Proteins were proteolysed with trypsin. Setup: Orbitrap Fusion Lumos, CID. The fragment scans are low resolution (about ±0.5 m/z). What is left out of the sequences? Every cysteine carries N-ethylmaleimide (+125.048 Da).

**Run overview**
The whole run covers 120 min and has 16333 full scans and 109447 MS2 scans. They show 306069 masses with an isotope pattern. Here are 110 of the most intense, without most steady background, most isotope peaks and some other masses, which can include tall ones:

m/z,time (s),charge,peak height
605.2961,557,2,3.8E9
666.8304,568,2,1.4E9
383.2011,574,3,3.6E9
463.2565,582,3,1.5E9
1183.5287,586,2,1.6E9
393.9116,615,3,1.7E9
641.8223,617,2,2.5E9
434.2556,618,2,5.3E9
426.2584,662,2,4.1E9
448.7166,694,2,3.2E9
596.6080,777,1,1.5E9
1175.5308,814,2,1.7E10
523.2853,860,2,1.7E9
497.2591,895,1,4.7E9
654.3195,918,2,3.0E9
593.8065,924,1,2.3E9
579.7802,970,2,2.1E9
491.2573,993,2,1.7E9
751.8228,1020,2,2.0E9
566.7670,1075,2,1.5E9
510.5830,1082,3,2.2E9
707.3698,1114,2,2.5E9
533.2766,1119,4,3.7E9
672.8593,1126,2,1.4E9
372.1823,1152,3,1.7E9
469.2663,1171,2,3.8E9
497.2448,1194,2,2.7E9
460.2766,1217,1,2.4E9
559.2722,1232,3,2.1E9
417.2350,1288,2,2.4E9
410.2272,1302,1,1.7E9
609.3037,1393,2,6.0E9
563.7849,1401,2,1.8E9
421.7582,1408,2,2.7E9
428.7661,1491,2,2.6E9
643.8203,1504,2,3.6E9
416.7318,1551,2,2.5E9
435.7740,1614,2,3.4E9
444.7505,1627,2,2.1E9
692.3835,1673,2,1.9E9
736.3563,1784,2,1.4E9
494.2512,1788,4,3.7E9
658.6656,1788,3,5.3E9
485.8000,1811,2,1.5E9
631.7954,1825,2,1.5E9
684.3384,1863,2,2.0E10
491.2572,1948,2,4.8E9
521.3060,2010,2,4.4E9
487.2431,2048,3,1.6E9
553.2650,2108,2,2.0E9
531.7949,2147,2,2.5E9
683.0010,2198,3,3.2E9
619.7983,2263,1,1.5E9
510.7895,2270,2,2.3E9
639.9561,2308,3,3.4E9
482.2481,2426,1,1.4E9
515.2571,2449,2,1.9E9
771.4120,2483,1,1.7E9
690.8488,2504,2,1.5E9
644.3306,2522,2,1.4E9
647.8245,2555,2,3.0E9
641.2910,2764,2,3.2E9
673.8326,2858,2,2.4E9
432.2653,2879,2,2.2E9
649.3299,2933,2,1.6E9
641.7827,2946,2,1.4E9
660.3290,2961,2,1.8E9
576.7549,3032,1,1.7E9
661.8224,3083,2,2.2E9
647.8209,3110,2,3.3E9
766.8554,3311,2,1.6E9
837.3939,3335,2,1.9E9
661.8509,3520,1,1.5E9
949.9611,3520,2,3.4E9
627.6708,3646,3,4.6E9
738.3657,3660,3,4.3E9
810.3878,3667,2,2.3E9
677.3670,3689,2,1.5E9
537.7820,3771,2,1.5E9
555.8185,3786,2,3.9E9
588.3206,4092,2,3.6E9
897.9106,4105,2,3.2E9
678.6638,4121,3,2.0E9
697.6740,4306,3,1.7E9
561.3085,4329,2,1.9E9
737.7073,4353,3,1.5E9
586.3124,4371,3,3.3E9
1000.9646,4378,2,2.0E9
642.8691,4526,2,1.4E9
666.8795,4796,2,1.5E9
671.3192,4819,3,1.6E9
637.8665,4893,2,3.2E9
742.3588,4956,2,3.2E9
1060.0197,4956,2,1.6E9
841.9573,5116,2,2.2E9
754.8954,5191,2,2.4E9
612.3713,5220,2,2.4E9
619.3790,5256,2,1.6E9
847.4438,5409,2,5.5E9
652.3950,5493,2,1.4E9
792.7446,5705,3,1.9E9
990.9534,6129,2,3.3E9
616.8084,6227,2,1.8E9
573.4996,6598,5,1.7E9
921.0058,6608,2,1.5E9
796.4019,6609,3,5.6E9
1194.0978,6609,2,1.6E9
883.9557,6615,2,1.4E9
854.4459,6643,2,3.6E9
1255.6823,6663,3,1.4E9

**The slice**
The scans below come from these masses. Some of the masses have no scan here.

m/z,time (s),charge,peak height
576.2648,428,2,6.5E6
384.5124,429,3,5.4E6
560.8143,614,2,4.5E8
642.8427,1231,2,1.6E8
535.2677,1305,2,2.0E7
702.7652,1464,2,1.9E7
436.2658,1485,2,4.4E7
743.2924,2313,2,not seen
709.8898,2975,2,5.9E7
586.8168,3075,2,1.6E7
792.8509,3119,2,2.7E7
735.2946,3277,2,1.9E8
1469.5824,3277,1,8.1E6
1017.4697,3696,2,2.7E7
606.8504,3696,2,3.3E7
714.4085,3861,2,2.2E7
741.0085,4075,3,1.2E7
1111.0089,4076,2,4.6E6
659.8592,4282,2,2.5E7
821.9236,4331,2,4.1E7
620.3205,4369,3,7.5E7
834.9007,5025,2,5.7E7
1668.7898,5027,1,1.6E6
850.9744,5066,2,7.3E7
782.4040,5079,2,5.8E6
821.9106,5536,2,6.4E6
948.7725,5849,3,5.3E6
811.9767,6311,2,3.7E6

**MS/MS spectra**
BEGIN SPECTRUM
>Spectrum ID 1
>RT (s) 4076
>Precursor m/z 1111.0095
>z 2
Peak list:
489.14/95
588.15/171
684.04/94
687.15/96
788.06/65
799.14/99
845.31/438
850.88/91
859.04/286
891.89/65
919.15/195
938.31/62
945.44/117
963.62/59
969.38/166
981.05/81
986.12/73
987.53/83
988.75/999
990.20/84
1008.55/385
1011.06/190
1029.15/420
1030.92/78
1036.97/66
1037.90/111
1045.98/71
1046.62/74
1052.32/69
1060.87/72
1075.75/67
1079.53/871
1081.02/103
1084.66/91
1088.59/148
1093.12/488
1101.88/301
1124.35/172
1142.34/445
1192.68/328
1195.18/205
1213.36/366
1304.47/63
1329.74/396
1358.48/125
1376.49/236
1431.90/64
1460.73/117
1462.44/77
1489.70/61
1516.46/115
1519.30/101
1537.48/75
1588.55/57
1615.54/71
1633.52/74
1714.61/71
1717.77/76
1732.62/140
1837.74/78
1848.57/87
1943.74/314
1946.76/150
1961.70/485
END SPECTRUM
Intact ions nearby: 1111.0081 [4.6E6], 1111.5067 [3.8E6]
Possible sequences: {"EDSGDEQMHIAYGTVVNDIK": 0.99}
Annotated peaks: 489.14 [y4], 588.15 [y5], 687.15 [y6], 845.31 [y8], 1008.55 [y9], 1079.53 [y10], 1192.68 [y11], 1329.74 [y12], 1460.73 [y13], 1588.55 [y14], 1717.77 [y15], 945.44 [y17^2+], 988.75 [y18^2+], 1046.62 [y19^2+], 1029.15 [b9], 1142.34 [b10], 1213.36 [b11], 1376.49 [b12], 1633.52 [b15], 1732.62 [b16], 1961.70 [b18], 1011.06 [b9-H2O], 1124.35 [b10-H2O], 1195.18 [b11-H2O], 1358.48 [b12-H2O], 1516.46 [b14-H2O], 1615.54 [b15-H2O], 1714.61 [b16-H2O], 1943.74 [b18-H2O], 1101.88 [parent-H2O^2+]

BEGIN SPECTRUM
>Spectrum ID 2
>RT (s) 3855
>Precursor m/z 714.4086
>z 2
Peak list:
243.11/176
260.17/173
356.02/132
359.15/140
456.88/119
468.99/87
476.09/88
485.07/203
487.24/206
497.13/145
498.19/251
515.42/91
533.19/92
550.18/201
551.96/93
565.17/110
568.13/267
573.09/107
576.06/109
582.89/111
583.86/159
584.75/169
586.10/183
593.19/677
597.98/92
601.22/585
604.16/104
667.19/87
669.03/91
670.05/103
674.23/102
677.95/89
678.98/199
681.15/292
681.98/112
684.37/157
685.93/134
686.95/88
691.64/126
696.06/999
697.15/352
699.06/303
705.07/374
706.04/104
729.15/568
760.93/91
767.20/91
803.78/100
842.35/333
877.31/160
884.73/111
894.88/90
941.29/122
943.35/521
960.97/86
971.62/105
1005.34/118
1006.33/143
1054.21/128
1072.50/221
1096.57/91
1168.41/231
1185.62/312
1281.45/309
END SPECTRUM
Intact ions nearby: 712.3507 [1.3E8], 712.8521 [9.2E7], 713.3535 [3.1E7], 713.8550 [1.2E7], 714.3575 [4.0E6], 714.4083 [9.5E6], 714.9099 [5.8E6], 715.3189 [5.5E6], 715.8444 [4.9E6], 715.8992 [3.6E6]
Possible sequences: {"IEIETIQNQVIK": 0.99}
Annotated peaks: 260.17 [y2], 359.15 [y3], 487.24 [y4], 601.22 [y5], 729.15 [y6], 842.35 [y7], 943.35 [y8], 1072.50 [y9], 1185.62 [y10], 593.19 [y10^2+], 243.11 [b2], 356.02 [b3], 485.07 [b4], 586.10 [b5], 699.06 [b6], 941.29 [b8], 1168.41 [b10], 1281.45 [b11], 568.13 [b5-H2O], 681.15 [b6-H2O], 705.07 [parent-H2O^2+], 681.98 [b6-H2O 13C]

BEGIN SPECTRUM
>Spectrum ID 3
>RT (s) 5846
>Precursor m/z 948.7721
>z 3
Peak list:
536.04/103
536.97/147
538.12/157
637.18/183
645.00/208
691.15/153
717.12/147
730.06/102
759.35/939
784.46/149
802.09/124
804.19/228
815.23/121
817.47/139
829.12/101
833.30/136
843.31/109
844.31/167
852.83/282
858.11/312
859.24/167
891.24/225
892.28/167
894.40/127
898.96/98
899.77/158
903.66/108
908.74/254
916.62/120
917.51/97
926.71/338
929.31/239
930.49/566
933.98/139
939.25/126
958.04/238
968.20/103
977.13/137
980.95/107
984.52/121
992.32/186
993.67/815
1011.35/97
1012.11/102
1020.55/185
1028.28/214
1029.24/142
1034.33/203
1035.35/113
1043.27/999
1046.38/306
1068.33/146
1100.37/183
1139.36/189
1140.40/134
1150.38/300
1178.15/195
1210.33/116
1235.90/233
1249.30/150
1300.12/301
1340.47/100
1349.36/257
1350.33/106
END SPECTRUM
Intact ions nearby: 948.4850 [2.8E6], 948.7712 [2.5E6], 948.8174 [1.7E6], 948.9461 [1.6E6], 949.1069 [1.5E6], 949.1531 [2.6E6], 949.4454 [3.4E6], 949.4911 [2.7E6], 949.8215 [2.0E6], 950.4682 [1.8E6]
Possible sequences: {"TRTADENDIYSYGFAFTSSDLDGAVK selected as M+1": 0.99}
Annotated peaks: 717.12 [y7], 804.19 [y8], 891.24 [y9], 992.32 [y10], 1139.36 [y11], 1210.33 [y12], 1028.28 [y19^2+], 1150.38 [y21^2+], 817.47 [b14^2+], 852.83 [b15^2+], 926.71 [b16^2+], 977.13 [b17^2+], 1020.55 [b18^2+], 1178.15 [b21^2+], 1140.40 [y11 13C]

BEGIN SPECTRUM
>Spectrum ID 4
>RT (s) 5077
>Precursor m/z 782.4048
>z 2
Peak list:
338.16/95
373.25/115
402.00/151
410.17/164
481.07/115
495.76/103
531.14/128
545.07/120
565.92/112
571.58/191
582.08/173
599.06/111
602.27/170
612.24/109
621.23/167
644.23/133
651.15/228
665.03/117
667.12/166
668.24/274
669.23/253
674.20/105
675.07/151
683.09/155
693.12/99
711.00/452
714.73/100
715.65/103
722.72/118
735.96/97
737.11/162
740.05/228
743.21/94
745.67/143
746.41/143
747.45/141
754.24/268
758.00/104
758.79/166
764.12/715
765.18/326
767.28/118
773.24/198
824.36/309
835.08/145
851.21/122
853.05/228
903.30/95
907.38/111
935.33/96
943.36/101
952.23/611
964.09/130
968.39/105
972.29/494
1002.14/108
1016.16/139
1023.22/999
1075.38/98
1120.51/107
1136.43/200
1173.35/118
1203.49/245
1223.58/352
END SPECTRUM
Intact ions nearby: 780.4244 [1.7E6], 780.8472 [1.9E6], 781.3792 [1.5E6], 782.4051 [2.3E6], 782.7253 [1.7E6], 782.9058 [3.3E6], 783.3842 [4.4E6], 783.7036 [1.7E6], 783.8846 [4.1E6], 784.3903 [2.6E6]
Possible sequences: {"IGGLSLAQIEDEYR": 0.99}
Annotated peaks: 338.16 [y2], 582.08 [y4], 711.00 [y5], 824.36 [y6], 952.23 [y7], 1023.22 [y8], 1136.43 [y9], 1223.58 [y10], 612.24 [b7], 740.05 [b8], 693.12 [y5-H2O], 410.17 [b5-H2O], 773.24 [parent-H2O^2+]

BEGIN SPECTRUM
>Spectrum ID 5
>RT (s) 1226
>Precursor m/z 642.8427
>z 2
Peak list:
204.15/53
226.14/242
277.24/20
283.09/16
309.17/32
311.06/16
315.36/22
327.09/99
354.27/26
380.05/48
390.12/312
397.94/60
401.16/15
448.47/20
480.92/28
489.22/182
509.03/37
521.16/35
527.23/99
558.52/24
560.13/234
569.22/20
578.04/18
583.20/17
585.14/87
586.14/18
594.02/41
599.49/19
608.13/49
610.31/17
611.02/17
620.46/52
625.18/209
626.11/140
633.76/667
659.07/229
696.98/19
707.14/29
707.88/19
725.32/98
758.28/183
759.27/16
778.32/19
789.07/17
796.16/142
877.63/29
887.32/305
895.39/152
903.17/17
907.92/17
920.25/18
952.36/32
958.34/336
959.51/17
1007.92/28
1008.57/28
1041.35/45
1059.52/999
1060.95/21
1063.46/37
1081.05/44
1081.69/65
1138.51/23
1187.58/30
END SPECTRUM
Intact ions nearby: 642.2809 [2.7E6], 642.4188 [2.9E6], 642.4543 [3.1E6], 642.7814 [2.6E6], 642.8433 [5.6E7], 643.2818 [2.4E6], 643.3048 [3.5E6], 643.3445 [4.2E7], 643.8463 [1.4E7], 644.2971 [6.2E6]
Possible sequences: {"PQTAEVVAVGEGK": 0.99}
Annotated peaks: 204.15 [y2], 390.12 [y4], 489.22 [y5], 560.13 [y6], 659.07 [y7], 758.28 [y8], 887.32 [y9], 958.34 [y10], 1059.52 [y11], 1187.58 [y12], 226.14 [b2], 327.09 [b3], 397.94 [b4], 527.23 [b5], 725.32 [b7], 796.16 [b8], 895.39 [b9], 952.36 [b10], 1081.69 [b11], 1138.51 [b12], 1041.35 [y11-H2O], 585.14 [y12-H2O^2+], 309.17 [b3-H2O], 380.05 [b4-H2O], 509.03 [b5-H2O], 608.13 [b6-H2O], 1063.46 [b11-H2O], 633.76 [parent-H2O^2+], 759.27 [y8 13C], 959.51 [y10 13C]

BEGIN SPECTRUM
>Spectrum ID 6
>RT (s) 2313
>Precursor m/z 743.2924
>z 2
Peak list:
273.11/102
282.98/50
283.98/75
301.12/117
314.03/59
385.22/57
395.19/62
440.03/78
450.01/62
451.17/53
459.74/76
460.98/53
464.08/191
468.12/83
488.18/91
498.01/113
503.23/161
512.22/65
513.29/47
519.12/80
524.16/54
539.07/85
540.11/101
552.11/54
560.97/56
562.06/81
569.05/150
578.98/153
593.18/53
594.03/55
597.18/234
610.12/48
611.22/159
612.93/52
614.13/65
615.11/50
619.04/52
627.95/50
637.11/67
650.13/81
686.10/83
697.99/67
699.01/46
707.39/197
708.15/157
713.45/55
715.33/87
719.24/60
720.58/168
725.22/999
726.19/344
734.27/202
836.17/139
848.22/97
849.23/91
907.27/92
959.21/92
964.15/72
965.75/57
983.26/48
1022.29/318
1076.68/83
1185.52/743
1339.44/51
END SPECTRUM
Possible sequences: {"NWYDADM[Oxidation]ACQK": 0.99}
Annotated peaks: 503.23 [y3], 836.17 [y6], 907.27 [y7], 1022.29 [y8], 1185.52 [y9], 593.18 [y9^2+], 686.10 [y10^2+], 301.12 [b2], 464.08 [b3], 578.98 [b4], 650.13 [b5], 983.26 [b8], 1339.44 [b10], 282.98 [b2-H2O], 283.98 [b2-NH3], 560.97 [b4-H2O], 562.06 [b4-NH3], 273.11 [a2], 734.27 [parent-H2O^2+]

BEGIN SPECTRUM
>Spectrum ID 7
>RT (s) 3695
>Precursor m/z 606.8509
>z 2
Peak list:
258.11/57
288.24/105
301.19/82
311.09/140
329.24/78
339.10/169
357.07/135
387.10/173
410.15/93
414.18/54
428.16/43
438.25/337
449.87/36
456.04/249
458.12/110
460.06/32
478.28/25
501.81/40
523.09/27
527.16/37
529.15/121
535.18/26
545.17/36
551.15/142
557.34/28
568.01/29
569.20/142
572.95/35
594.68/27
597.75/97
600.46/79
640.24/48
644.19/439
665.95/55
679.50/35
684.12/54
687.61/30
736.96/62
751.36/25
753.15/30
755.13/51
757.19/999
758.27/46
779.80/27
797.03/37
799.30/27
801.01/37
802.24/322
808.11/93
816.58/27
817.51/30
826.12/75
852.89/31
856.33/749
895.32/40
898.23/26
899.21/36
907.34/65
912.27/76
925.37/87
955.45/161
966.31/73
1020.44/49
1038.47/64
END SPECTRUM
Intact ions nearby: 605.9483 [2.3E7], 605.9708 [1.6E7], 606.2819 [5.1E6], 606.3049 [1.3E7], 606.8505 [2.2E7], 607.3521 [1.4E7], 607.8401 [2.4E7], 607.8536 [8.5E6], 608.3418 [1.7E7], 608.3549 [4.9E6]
Possible sequences: {"VKEVLAQSPNK": 0.65, "something unlisted": 0.35}
Annotated peaks: 644.19 [y6], 757.19 [y7], 856.33 [y8], 357.07 [b3], 456.04 [b4], 569.20 [b5], 640.24 [b6], 339.10 [b3-H2O], 438.25 [b4-H2O], 551.15 [b5-H2O], 751.36 [b7-NH3], 1038.47 [a10], 597.75 [parent-H2O^2+], 758.27 [y7 13C]

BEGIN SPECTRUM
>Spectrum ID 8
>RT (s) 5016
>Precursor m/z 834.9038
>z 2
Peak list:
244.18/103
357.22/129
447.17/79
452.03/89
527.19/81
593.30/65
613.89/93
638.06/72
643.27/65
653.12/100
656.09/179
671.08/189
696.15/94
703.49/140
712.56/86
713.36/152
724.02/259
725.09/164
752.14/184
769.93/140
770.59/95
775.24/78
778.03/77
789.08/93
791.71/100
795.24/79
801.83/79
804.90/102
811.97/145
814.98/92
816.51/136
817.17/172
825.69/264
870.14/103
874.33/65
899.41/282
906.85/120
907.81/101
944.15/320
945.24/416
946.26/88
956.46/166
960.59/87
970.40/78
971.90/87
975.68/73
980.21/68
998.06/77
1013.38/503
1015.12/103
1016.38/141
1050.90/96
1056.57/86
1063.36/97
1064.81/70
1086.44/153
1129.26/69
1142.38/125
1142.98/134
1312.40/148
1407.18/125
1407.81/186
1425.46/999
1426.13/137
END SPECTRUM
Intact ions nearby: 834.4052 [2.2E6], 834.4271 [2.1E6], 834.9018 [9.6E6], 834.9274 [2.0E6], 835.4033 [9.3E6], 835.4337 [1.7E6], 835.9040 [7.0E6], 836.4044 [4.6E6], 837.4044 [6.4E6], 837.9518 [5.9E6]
Possible sequences: {"DFTYEGGPMGSVALPK": 0.99}
Annotated peaks: 244.18 [y2], 357.22 [y3], 671.08 [y7], 899.41 [y9], 956.46 [y10], 1013.38 [y11], 656.09 [b5], 713.36 [b6], 998.06 [b9], 1312.40 [b13], 1425.46 [b14], 638.06 [b5-H2O], 752.14 [b7-H2O], 980.21 [b9-H2O], 970.40 [a9], 527.19 [y5 or b4], 1142.38 [b11 or y12], 825.69 [parent-H2O^2+]

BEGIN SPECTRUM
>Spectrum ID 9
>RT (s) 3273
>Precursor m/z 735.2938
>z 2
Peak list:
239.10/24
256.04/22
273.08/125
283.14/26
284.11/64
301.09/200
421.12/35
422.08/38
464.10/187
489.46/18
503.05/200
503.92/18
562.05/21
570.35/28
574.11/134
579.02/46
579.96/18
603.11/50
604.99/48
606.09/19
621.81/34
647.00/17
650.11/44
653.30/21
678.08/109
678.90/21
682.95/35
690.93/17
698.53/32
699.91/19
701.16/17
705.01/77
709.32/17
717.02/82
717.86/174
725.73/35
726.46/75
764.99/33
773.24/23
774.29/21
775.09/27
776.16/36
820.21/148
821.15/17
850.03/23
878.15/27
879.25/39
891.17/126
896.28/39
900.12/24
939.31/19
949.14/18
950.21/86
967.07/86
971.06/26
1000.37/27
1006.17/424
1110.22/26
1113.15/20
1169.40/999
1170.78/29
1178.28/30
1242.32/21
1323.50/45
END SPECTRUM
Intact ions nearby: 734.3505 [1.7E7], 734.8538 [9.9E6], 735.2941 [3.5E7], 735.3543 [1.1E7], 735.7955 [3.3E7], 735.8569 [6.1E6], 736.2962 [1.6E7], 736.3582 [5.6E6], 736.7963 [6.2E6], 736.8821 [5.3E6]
Relative to scan 6, the neutral mass is about 16.00 Da lighter. The peaks in common include that scan's b2, b3, b4, b5 and y3. Shifted by that mass: that scan's b8 to 967.07, b10 to 1323.50, y6 to 820.21, y7 to 891.17, y8 to 1006.17.
Possible sequences: {"NWYDADMACQK": 0.99}
Annotated peaks: 503.05 [y3], 574.11 [y4], 820.21 [y6], 891.17 [y7], 1006.17 [y8], 1169.40 [y9], 678.08 [y10^2+], 301.09 [b2], 464.10 [b3], 579.02 [b4], 650.11 [b5], 764.99 [b6], 896.28 [b7], 967.07 [b8], 1323.50 [b10], 283.14 [b2-H2O], 284.11 [b2-NH3], 562.05 [b4-NH3], 878.15 [b7-H2O], 879.25 [b7-NH3], 950.21 [b8-NH3], 1178.28 [b9-NH3], 273.08 [a2], 503.92 [y3 13C], 579.96 [b4 13C], 821.15 [y6 13C]

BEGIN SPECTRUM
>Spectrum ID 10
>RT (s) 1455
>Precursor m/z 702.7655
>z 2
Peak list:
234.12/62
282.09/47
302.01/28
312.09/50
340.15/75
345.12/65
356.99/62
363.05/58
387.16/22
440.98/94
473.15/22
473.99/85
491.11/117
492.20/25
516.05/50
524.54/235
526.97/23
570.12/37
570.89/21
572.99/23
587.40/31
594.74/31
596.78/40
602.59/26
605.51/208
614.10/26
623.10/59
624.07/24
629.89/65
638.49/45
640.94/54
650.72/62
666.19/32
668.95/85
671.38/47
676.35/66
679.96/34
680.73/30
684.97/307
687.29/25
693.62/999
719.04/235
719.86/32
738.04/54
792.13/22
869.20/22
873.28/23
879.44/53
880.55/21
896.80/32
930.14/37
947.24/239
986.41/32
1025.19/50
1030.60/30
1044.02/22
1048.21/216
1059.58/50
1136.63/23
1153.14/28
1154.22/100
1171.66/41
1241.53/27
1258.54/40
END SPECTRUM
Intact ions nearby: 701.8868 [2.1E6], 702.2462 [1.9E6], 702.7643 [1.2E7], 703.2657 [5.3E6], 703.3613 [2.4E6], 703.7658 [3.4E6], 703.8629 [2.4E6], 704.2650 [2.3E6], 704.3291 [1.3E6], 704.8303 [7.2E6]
Possible sequences: {"QCTCCQESK": 0.99}
Annotated peaks: 234.12 [y2], 363.05 [y3], 491.11 [y4], 719.04 [y5], 947.24 [y6], 473.99 [y6^2+], 1048.21 [y7], 524.54 [y7^2+], 356.99 [b2], 345.12 [y3-H2O], 473.15 [y4-H2O], 930.14 [y6-NH3], 440.98 [b3-NH3], 668.95 [b4-NH3], 1025.19 [b6-NH3], 1154.22 [b7-NH3], 693.62 [parent-H2O^2+], 492.20 [y4 13C], 719.86 [y5 13C]

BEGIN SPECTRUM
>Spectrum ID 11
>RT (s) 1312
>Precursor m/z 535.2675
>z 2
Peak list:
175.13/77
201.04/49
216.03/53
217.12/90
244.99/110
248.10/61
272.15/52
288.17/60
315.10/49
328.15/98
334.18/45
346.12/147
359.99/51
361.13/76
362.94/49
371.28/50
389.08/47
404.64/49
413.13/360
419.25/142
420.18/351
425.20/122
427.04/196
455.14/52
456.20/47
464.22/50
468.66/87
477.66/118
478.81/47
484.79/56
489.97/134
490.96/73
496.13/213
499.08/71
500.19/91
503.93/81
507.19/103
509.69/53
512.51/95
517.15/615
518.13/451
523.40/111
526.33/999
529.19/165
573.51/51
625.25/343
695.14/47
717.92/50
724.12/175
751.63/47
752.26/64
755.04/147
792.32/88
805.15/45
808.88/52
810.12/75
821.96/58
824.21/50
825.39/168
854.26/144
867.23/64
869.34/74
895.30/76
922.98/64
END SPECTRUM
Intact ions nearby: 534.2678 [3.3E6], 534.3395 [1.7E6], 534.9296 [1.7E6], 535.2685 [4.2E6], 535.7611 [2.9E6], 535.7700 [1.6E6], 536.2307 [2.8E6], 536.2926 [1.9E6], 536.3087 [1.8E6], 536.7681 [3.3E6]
Possible sequences: unassigned

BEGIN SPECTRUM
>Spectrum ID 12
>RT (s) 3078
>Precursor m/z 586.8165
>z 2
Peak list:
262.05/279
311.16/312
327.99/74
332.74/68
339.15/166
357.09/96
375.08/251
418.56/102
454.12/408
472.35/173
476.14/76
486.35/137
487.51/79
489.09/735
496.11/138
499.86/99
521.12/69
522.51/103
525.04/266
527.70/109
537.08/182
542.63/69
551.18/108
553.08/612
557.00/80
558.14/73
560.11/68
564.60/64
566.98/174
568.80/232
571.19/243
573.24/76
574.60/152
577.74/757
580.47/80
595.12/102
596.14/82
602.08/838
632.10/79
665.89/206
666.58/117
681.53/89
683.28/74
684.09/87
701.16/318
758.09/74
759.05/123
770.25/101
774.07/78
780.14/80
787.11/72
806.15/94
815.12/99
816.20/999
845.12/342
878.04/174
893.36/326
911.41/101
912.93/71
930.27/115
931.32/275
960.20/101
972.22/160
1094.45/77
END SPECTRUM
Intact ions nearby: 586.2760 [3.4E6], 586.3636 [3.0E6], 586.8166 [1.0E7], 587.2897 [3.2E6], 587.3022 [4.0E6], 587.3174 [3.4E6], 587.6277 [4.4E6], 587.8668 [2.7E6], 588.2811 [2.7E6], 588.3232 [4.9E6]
Possible sequences: {"EAGVDVLNISR": 0.99}
Annotated peaks: 262.05 [y2], 375.08 [y3], 489.09 [y4], 602.08 [y5], 701.16 [y6], 816.20 [y7], 972.22 [y9], 357.09 [b4], 571.19 [b6], 684.09 [b7], 911.41 [b9], 683.28 [y6-H2O], 339.15 [b4-H2O], 454.12 [b5-H2O], 553.08 [b6-H2O], 780.14 [b8-H2O], 893.36 [b9-H2O], 577.74 [parent-H2O^2+]

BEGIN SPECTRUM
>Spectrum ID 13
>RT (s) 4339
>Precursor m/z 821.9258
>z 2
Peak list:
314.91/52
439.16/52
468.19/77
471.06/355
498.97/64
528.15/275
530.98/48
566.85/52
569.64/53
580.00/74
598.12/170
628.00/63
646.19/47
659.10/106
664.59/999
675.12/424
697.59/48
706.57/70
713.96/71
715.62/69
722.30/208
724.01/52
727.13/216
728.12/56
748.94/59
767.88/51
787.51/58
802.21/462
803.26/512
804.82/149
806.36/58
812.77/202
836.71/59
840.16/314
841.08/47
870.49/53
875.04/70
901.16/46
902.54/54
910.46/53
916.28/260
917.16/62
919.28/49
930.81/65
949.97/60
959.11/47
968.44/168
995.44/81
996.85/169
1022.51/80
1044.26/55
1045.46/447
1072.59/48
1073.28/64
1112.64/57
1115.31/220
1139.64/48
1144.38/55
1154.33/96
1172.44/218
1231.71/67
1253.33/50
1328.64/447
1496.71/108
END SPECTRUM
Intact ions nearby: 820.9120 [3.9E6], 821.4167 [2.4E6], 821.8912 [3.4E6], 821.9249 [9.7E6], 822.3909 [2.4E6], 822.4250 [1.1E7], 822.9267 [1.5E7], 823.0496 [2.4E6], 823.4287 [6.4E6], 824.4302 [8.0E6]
Possible sequences: {"GAADPSVEIQFGPNIK": 0.99}
Annotated peaks: 471.06 [y4], 528.15 [y5], 675.12 [y6], 803.26 [y7], 916.28 [y8], 1045.46 [y9], 1231.71 [y11], 1328.64 [y12], 664.59 [y12^2+], 722.30 [y13^2+], 314.91 [b4], 498.97 [b6], 598.12 [b7], 727.13 [b8], 840.16 [b9], 968.44 [b10], 1115.31 [b11], 1172.44 [b12], 1496.71 [b15], 580.00 [b7-H2O], 1154.33 [b12-H2O], 812.77 [parent-H2O^2+], 728.12 [b8 13C], 841.08 [b9 13C], 917.16 [y8 13C]

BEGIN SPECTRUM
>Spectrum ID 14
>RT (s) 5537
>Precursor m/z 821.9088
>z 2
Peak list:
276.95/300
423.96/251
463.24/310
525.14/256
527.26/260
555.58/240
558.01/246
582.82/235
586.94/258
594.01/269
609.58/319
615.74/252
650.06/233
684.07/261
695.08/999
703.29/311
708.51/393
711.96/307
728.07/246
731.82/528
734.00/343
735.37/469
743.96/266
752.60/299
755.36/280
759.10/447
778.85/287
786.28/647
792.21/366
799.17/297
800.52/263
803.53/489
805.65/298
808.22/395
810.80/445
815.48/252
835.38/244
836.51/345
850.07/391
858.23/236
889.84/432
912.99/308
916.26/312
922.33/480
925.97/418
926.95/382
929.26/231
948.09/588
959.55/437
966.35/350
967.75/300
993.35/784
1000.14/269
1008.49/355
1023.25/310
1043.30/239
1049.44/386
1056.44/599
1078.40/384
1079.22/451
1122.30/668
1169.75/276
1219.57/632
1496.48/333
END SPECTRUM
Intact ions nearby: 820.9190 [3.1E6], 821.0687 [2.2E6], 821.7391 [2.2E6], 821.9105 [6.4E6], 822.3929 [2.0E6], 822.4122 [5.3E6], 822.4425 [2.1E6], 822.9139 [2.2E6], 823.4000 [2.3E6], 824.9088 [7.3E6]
Possible sequences: {"FEIMEANITGIGGYK": 0.99}
Annotated peaks: 423.96 [y4], 594.01 [y6], 695.08 [y7], 808.22 [y8], 922.33 [y9], 993.35 [y10], 1122.30 [y11], 684.07 [y13^2+], 276.95 [b2], 650.06 [b5], 835.38 [b7], 948.09 [b8], 1049.44 [b9], 1219.57 [b11], 1496.48 [b14]

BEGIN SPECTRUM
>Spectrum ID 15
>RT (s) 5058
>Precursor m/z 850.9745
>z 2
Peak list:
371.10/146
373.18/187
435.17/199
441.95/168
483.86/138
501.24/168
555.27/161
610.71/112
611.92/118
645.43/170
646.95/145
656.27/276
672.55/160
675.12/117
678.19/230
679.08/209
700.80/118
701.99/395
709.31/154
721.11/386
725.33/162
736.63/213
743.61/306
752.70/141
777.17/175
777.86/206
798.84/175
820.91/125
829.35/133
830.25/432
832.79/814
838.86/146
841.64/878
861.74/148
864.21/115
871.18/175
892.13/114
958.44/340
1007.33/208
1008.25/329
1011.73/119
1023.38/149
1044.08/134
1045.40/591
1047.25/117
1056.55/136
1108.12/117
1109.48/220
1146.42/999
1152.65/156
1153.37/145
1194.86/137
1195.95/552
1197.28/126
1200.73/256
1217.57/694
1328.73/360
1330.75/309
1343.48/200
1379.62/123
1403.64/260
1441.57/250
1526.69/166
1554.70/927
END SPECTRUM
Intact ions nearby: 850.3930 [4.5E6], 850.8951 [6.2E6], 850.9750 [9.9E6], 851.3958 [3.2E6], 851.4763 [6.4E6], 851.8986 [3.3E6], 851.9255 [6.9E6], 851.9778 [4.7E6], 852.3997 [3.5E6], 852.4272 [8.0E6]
Possible sequences: {"LDAALATSQSELQLIK": 0.99}
Annotated peaks: 373.18 [y3], 501.24 [y4], 743.61 [y6], 830.25 [y7], 958.44 [y8], 1045.40 [y9], 1146.42 [y10], 1217.57 [y11], 1330.75 [y12], 371.10 [b4], 555.27 [b6], 656.27 [b7], 871.18 [b9], 1328.73 [b13], 1441.57 [b14], 1554.70 [b15], 725.33 [b8-H2O or y6-H2O], 841.64 [parent-H2O^2+]

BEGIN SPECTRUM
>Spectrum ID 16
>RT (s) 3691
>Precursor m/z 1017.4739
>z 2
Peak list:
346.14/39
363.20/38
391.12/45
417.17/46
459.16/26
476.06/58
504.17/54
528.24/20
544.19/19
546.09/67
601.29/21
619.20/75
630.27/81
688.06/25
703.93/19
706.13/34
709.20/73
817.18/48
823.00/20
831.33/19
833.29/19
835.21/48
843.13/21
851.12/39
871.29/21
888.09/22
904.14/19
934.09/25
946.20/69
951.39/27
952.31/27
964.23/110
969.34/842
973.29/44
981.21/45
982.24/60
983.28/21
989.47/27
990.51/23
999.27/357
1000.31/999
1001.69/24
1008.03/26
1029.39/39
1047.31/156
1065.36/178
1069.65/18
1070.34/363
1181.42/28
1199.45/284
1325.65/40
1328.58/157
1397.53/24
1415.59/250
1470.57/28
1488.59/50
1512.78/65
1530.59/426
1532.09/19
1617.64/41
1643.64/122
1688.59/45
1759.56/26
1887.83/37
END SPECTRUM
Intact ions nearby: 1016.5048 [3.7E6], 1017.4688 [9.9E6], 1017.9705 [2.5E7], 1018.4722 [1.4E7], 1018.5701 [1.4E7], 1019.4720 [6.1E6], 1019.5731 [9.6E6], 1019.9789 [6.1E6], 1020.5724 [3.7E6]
Possible sequences: {"YGGLIDSEETPYYEAAQK": 0.99}
Annotated peaks: 346.14 [y3], 417.17 [y4], 546.09 [y5], 709.20 [y6], 969.34 [y8], 1070.34 [y9], 1199.45 [y10], 1328.58 [y11], 1415.59 [y12], 1530.59 [y13], 1643.64 [y14], 391.12 [b4], 504.17 [b5], 619.20 [b6], 706.13 [b7], 835.21 [b8], 964.23 [b9], 1065.36 [b10], 1488.59 [b13], 1617.64 [b14], 1688.59 [b15], 1759.56 [b16], 1887.83 [b17], 528.24 [y5-H2O], 951.39 [y8-H2O], 952.31 [y8-NH3], 1181.42 [y10-H2O], 1397.53 [y12-H2O], 601.29 [b6-H2O], 817.18 [b8-H2O], 1047.31 [b10-H2O], 1470.57 [b13-H2O], 363.20 [a4]

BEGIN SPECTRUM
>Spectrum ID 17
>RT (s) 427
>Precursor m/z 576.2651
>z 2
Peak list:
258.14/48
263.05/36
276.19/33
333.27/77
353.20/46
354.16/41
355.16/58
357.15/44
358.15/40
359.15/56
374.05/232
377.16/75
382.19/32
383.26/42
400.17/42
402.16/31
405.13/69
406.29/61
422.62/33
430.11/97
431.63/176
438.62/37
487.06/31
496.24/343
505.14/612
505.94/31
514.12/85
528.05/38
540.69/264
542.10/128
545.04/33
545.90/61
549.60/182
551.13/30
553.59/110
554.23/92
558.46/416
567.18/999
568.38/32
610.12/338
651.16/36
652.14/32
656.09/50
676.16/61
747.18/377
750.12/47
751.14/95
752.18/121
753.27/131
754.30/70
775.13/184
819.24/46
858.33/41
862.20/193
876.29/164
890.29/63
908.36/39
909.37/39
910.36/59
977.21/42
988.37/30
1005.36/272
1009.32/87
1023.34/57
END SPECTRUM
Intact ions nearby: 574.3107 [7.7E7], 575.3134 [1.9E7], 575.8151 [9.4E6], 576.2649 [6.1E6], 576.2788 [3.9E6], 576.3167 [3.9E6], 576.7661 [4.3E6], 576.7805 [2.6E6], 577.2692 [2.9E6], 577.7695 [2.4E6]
Possible sequences: {"AAFDHNYASR": 0.99}
Annotated peaks: 333.27 [y3], 496.24 [y4], 610.12 [y5], 747.18 [y6], 374.05 [y6^2+], 862.20 [y7], 431.63 [y7^2+], 1009.32 [y8], 505.14 [y8^2+], 540.69 [y9^2+], 405.13 [b4], 542.10 [b5], 656.09 [b6], 819.24 [b7], 890.29 [b8], 977.21 [b9], 377.16 [a4], 514.12 [a5], 567.18 [parent-H2O^2+]

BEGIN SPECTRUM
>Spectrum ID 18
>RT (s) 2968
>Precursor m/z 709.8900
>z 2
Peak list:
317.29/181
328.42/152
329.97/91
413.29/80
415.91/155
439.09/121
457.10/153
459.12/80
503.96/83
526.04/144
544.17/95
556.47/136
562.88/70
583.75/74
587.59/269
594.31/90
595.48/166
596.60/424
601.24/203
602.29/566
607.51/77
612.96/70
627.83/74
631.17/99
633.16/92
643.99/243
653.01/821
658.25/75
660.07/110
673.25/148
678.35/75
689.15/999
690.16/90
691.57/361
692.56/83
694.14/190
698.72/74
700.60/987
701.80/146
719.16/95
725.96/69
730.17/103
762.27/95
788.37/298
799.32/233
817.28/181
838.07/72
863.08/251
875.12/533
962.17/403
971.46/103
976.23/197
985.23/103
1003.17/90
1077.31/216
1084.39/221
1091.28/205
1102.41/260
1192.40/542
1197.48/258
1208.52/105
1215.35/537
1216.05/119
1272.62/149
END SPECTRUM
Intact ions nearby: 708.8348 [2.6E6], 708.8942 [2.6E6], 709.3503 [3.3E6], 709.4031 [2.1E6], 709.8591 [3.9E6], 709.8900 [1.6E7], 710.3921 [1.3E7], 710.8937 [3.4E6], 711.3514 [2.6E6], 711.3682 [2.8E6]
Possible sequences: {"LLTESSVSGEVIGK": 0.99}
Annotated peaks: 415.91 [y4], 602.29 [y6], 689.15 [y7], 788.37 [y8], 875.12 [y9], 962.17 [y10], 1091.28 [y11], 1192.40 [y12], 596.60 [y12^2+], 653.01 [y13^2+], 457.10 [b4], 544.17 [b5], 631.17 [b6], 730.17 [b7], 817.28 [b8], 1003.17 [b10], 1102.41 [b11], 1215.35 [b12], 1272.62 [b13], 439.09 [b4-H2O], 526.04 [b5-H2O], 612.96 [b6-H2O], 799.32 [b8-H2O], 985.23 [b10-H2O], 1084.39 [b11-H2O], 1197.48 [b12-H2O], 700.60 [parent-H2O^2+], 690.16 [y7 13C]

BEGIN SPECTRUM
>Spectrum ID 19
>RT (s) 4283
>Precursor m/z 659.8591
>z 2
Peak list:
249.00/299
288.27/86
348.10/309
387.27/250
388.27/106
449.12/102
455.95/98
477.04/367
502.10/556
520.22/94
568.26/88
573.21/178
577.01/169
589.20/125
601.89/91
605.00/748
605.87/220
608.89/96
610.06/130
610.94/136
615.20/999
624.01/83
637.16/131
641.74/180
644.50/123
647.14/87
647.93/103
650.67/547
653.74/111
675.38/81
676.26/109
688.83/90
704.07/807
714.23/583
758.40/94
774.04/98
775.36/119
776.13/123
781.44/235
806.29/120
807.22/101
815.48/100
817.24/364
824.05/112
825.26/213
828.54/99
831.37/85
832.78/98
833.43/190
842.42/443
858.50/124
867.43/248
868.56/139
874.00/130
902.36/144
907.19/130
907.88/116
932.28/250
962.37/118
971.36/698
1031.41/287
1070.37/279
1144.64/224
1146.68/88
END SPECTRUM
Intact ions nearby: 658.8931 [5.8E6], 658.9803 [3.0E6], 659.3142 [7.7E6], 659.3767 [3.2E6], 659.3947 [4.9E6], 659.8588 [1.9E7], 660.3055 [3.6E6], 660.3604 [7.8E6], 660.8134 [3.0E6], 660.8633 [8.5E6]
Possible sequences: {"[Gln->pyro-Glu]-QHVEQVIDVIR": 0.99}
Annotated peaks: 387.27 [y3], 502.10 [y4], 615.20 [y5], 714.23 [y6], 842.42 [y7], 971.36 [y8], 1070.37 [y9], 249.00 [b2], 348.10 [b3], 477.04 [b4], 605.00 [b5], 704.07 [b6], 817.24 [b7], 932.28 [b8], 1031.41 [b9], 449.12 [a4], 650.67 [parent-H2O^2+], 605.87 [b5 13C]

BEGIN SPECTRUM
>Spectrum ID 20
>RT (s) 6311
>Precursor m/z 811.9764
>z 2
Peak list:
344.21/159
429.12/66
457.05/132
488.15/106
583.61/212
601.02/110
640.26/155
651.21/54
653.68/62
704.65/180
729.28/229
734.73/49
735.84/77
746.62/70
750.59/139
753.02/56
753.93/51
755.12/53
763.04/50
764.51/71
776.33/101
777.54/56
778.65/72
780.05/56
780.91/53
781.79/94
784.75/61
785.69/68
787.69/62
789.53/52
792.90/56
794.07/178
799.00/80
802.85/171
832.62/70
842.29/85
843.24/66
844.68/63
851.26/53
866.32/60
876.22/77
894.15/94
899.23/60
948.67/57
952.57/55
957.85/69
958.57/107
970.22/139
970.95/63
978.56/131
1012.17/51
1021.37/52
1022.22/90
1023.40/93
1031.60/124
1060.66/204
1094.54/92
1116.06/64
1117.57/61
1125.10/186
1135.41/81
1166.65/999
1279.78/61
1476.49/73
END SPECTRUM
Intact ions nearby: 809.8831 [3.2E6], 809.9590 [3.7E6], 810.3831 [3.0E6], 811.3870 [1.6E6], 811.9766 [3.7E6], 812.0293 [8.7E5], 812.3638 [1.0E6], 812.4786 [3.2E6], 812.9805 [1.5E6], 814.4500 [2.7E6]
Possible sequences: {"TIELPVGAIQINNLK": 0.99}
Annotated peaks: 488.15 [y4], 601.02 [y5], 729.28 [y6], 842.29 [y7], 970.22 [y9], 1166.65 [y11], 583.61 [y11^2+], 640.26 [y12^2+], 704.65 [y13^2+], 344.21 [b3], 457.05 [b4], 894.15 [b9], 1022.22 [b10], 1135.41 [b11], 1476.49 [b14], 876.22 [b9-H2O], 1117.57 [b11-H2O], 429.12 [a4], 866.32 [a9], 802.85 [parent-H2O^2+]

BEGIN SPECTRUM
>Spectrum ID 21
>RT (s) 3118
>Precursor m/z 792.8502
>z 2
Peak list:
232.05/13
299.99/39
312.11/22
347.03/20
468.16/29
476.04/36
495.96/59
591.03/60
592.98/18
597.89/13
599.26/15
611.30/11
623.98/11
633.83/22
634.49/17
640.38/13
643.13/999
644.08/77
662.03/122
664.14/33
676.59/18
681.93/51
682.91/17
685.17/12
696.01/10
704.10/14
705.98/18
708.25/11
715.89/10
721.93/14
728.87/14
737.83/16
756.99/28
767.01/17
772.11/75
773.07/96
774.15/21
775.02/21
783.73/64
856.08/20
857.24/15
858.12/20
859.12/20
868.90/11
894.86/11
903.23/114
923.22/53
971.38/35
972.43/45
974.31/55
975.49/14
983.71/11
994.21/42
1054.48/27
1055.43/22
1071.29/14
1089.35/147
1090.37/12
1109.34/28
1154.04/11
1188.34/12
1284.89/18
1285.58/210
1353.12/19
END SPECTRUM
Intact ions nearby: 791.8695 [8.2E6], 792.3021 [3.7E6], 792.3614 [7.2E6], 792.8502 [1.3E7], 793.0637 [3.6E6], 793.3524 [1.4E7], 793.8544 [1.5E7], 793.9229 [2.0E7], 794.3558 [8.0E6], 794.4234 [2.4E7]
Possible sequences: {"ACPVDAIQADEDGR": 0.99}
Annotated peaks: 347.03 [y3], 476.04 [y4], 591.03 [y5], 662.03 [y6], 903.23 [y8], 974.31 [y9], 1089.35 [y10], 1285.58 [y12], 643.13 [y12^2+], 299.99 [b2], 495.96 [b4], 923.22 [b8], 994.21 [b9], 1109.34 [b10], 772.11 [y7-H2O], 773.07 [y7-NH3], 664.14 [b6-H2O], 468.16 [a4], 783.73 [parent-H2O^2+], 774.15 [y7-NH3 13C], 975.49 [y9 13C], 1090.37 [y10 13C]

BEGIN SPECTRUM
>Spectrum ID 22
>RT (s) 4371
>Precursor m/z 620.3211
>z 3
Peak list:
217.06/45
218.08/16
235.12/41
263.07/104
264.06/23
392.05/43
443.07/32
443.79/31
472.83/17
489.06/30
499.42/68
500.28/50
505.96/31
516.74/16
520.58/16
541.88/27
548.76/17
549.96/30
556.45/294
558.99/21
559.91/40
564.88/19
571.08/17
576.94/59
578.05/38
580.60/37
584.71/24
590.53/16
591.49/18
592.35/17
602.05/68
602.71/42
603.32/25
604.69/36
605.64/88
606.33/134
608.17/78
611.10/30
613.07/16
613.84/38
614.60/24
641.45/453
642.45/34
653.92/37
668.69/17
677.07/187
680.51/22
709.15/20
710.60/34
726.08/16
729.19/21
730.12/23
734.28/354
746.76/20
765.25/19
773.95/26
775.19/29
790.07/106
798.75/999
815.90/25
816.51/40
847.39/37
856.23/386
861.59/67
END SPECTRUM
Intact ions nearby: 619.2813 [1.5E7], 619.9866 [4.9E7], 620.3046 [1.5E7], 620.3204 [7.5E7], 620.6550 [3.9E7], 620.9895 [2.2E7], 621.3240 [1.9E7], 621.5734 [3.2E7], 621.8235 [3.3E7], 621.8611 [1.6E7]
Possible sequences: {"FDENAAVIIRDDLNPR selected as M+1": 0.99}
Annotated peaks: 606.33 [y10^2+], 641.45 [y11^2+], 677.07 [y12^2+], 734.28 [y13^2+], 798.75 [y14^2+], 856.23 [y15^2+], 263.07 [b2], 392.05 [b3], 505.96 [b4], 489.06 [b4-NH3], 235.12 [a2], 556.45 [y9^2+ or b10-H2O^2+]

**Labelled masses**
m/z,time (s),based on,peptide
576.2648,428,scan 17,AAFDHNYASR
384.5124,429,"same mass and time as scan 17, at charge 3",AAFDHNYASR
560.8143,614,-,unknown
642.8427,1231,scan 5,PQTAEVVAVGEGK
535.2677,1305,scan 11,unknown
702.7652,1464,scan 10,QCTCCQESK
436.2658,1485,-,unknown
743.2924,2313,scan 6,NWYDADM[Oxidation]ACQK
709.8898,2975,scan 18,LLTESSVSGEVIGK
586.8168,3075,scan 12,EAGVDVLNISR
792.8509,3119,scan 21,ACPVDAIQADEDGR
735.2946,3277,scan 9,NWYDADMACQK
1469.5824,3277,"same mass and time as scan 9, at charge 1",NWYDADMACQK
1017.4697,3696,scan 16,YGGLIDSEETPYYEAAQK
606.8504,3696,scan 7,VKEVLAQSPNK (uncertain)
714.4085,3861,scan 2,IEIETIQNQVIK
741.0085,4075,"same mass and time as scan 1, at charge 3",EDSGDEQMHIAYGTVVNDIK
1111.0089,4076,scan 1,EDSGDEQMHIAYGTVVNDIK
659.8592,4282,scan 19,[Gln->pyro-Glu]-QHVEQVIDVIR
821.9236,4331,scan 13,GAADPSVEIQFGPNIK
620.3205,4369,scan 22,FDENAAVIIRDDLNPR selected as M+1
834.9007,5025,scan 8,DFTYEGGPMGSVALPK
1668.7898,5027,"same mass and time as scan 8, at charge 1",DFTYEGGPMGSVALPK
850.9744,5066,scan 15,LDAALATSQSELQLIK
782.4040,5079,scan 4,IGGLSLAQIEDEYR
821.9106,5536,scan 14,FEIMEANITGIGGYK
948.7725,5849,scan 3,TRTADENDIYSYGFAFTSSDLDGAVK selected as M+1
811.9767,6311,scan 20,TIELPVGAIQINNLK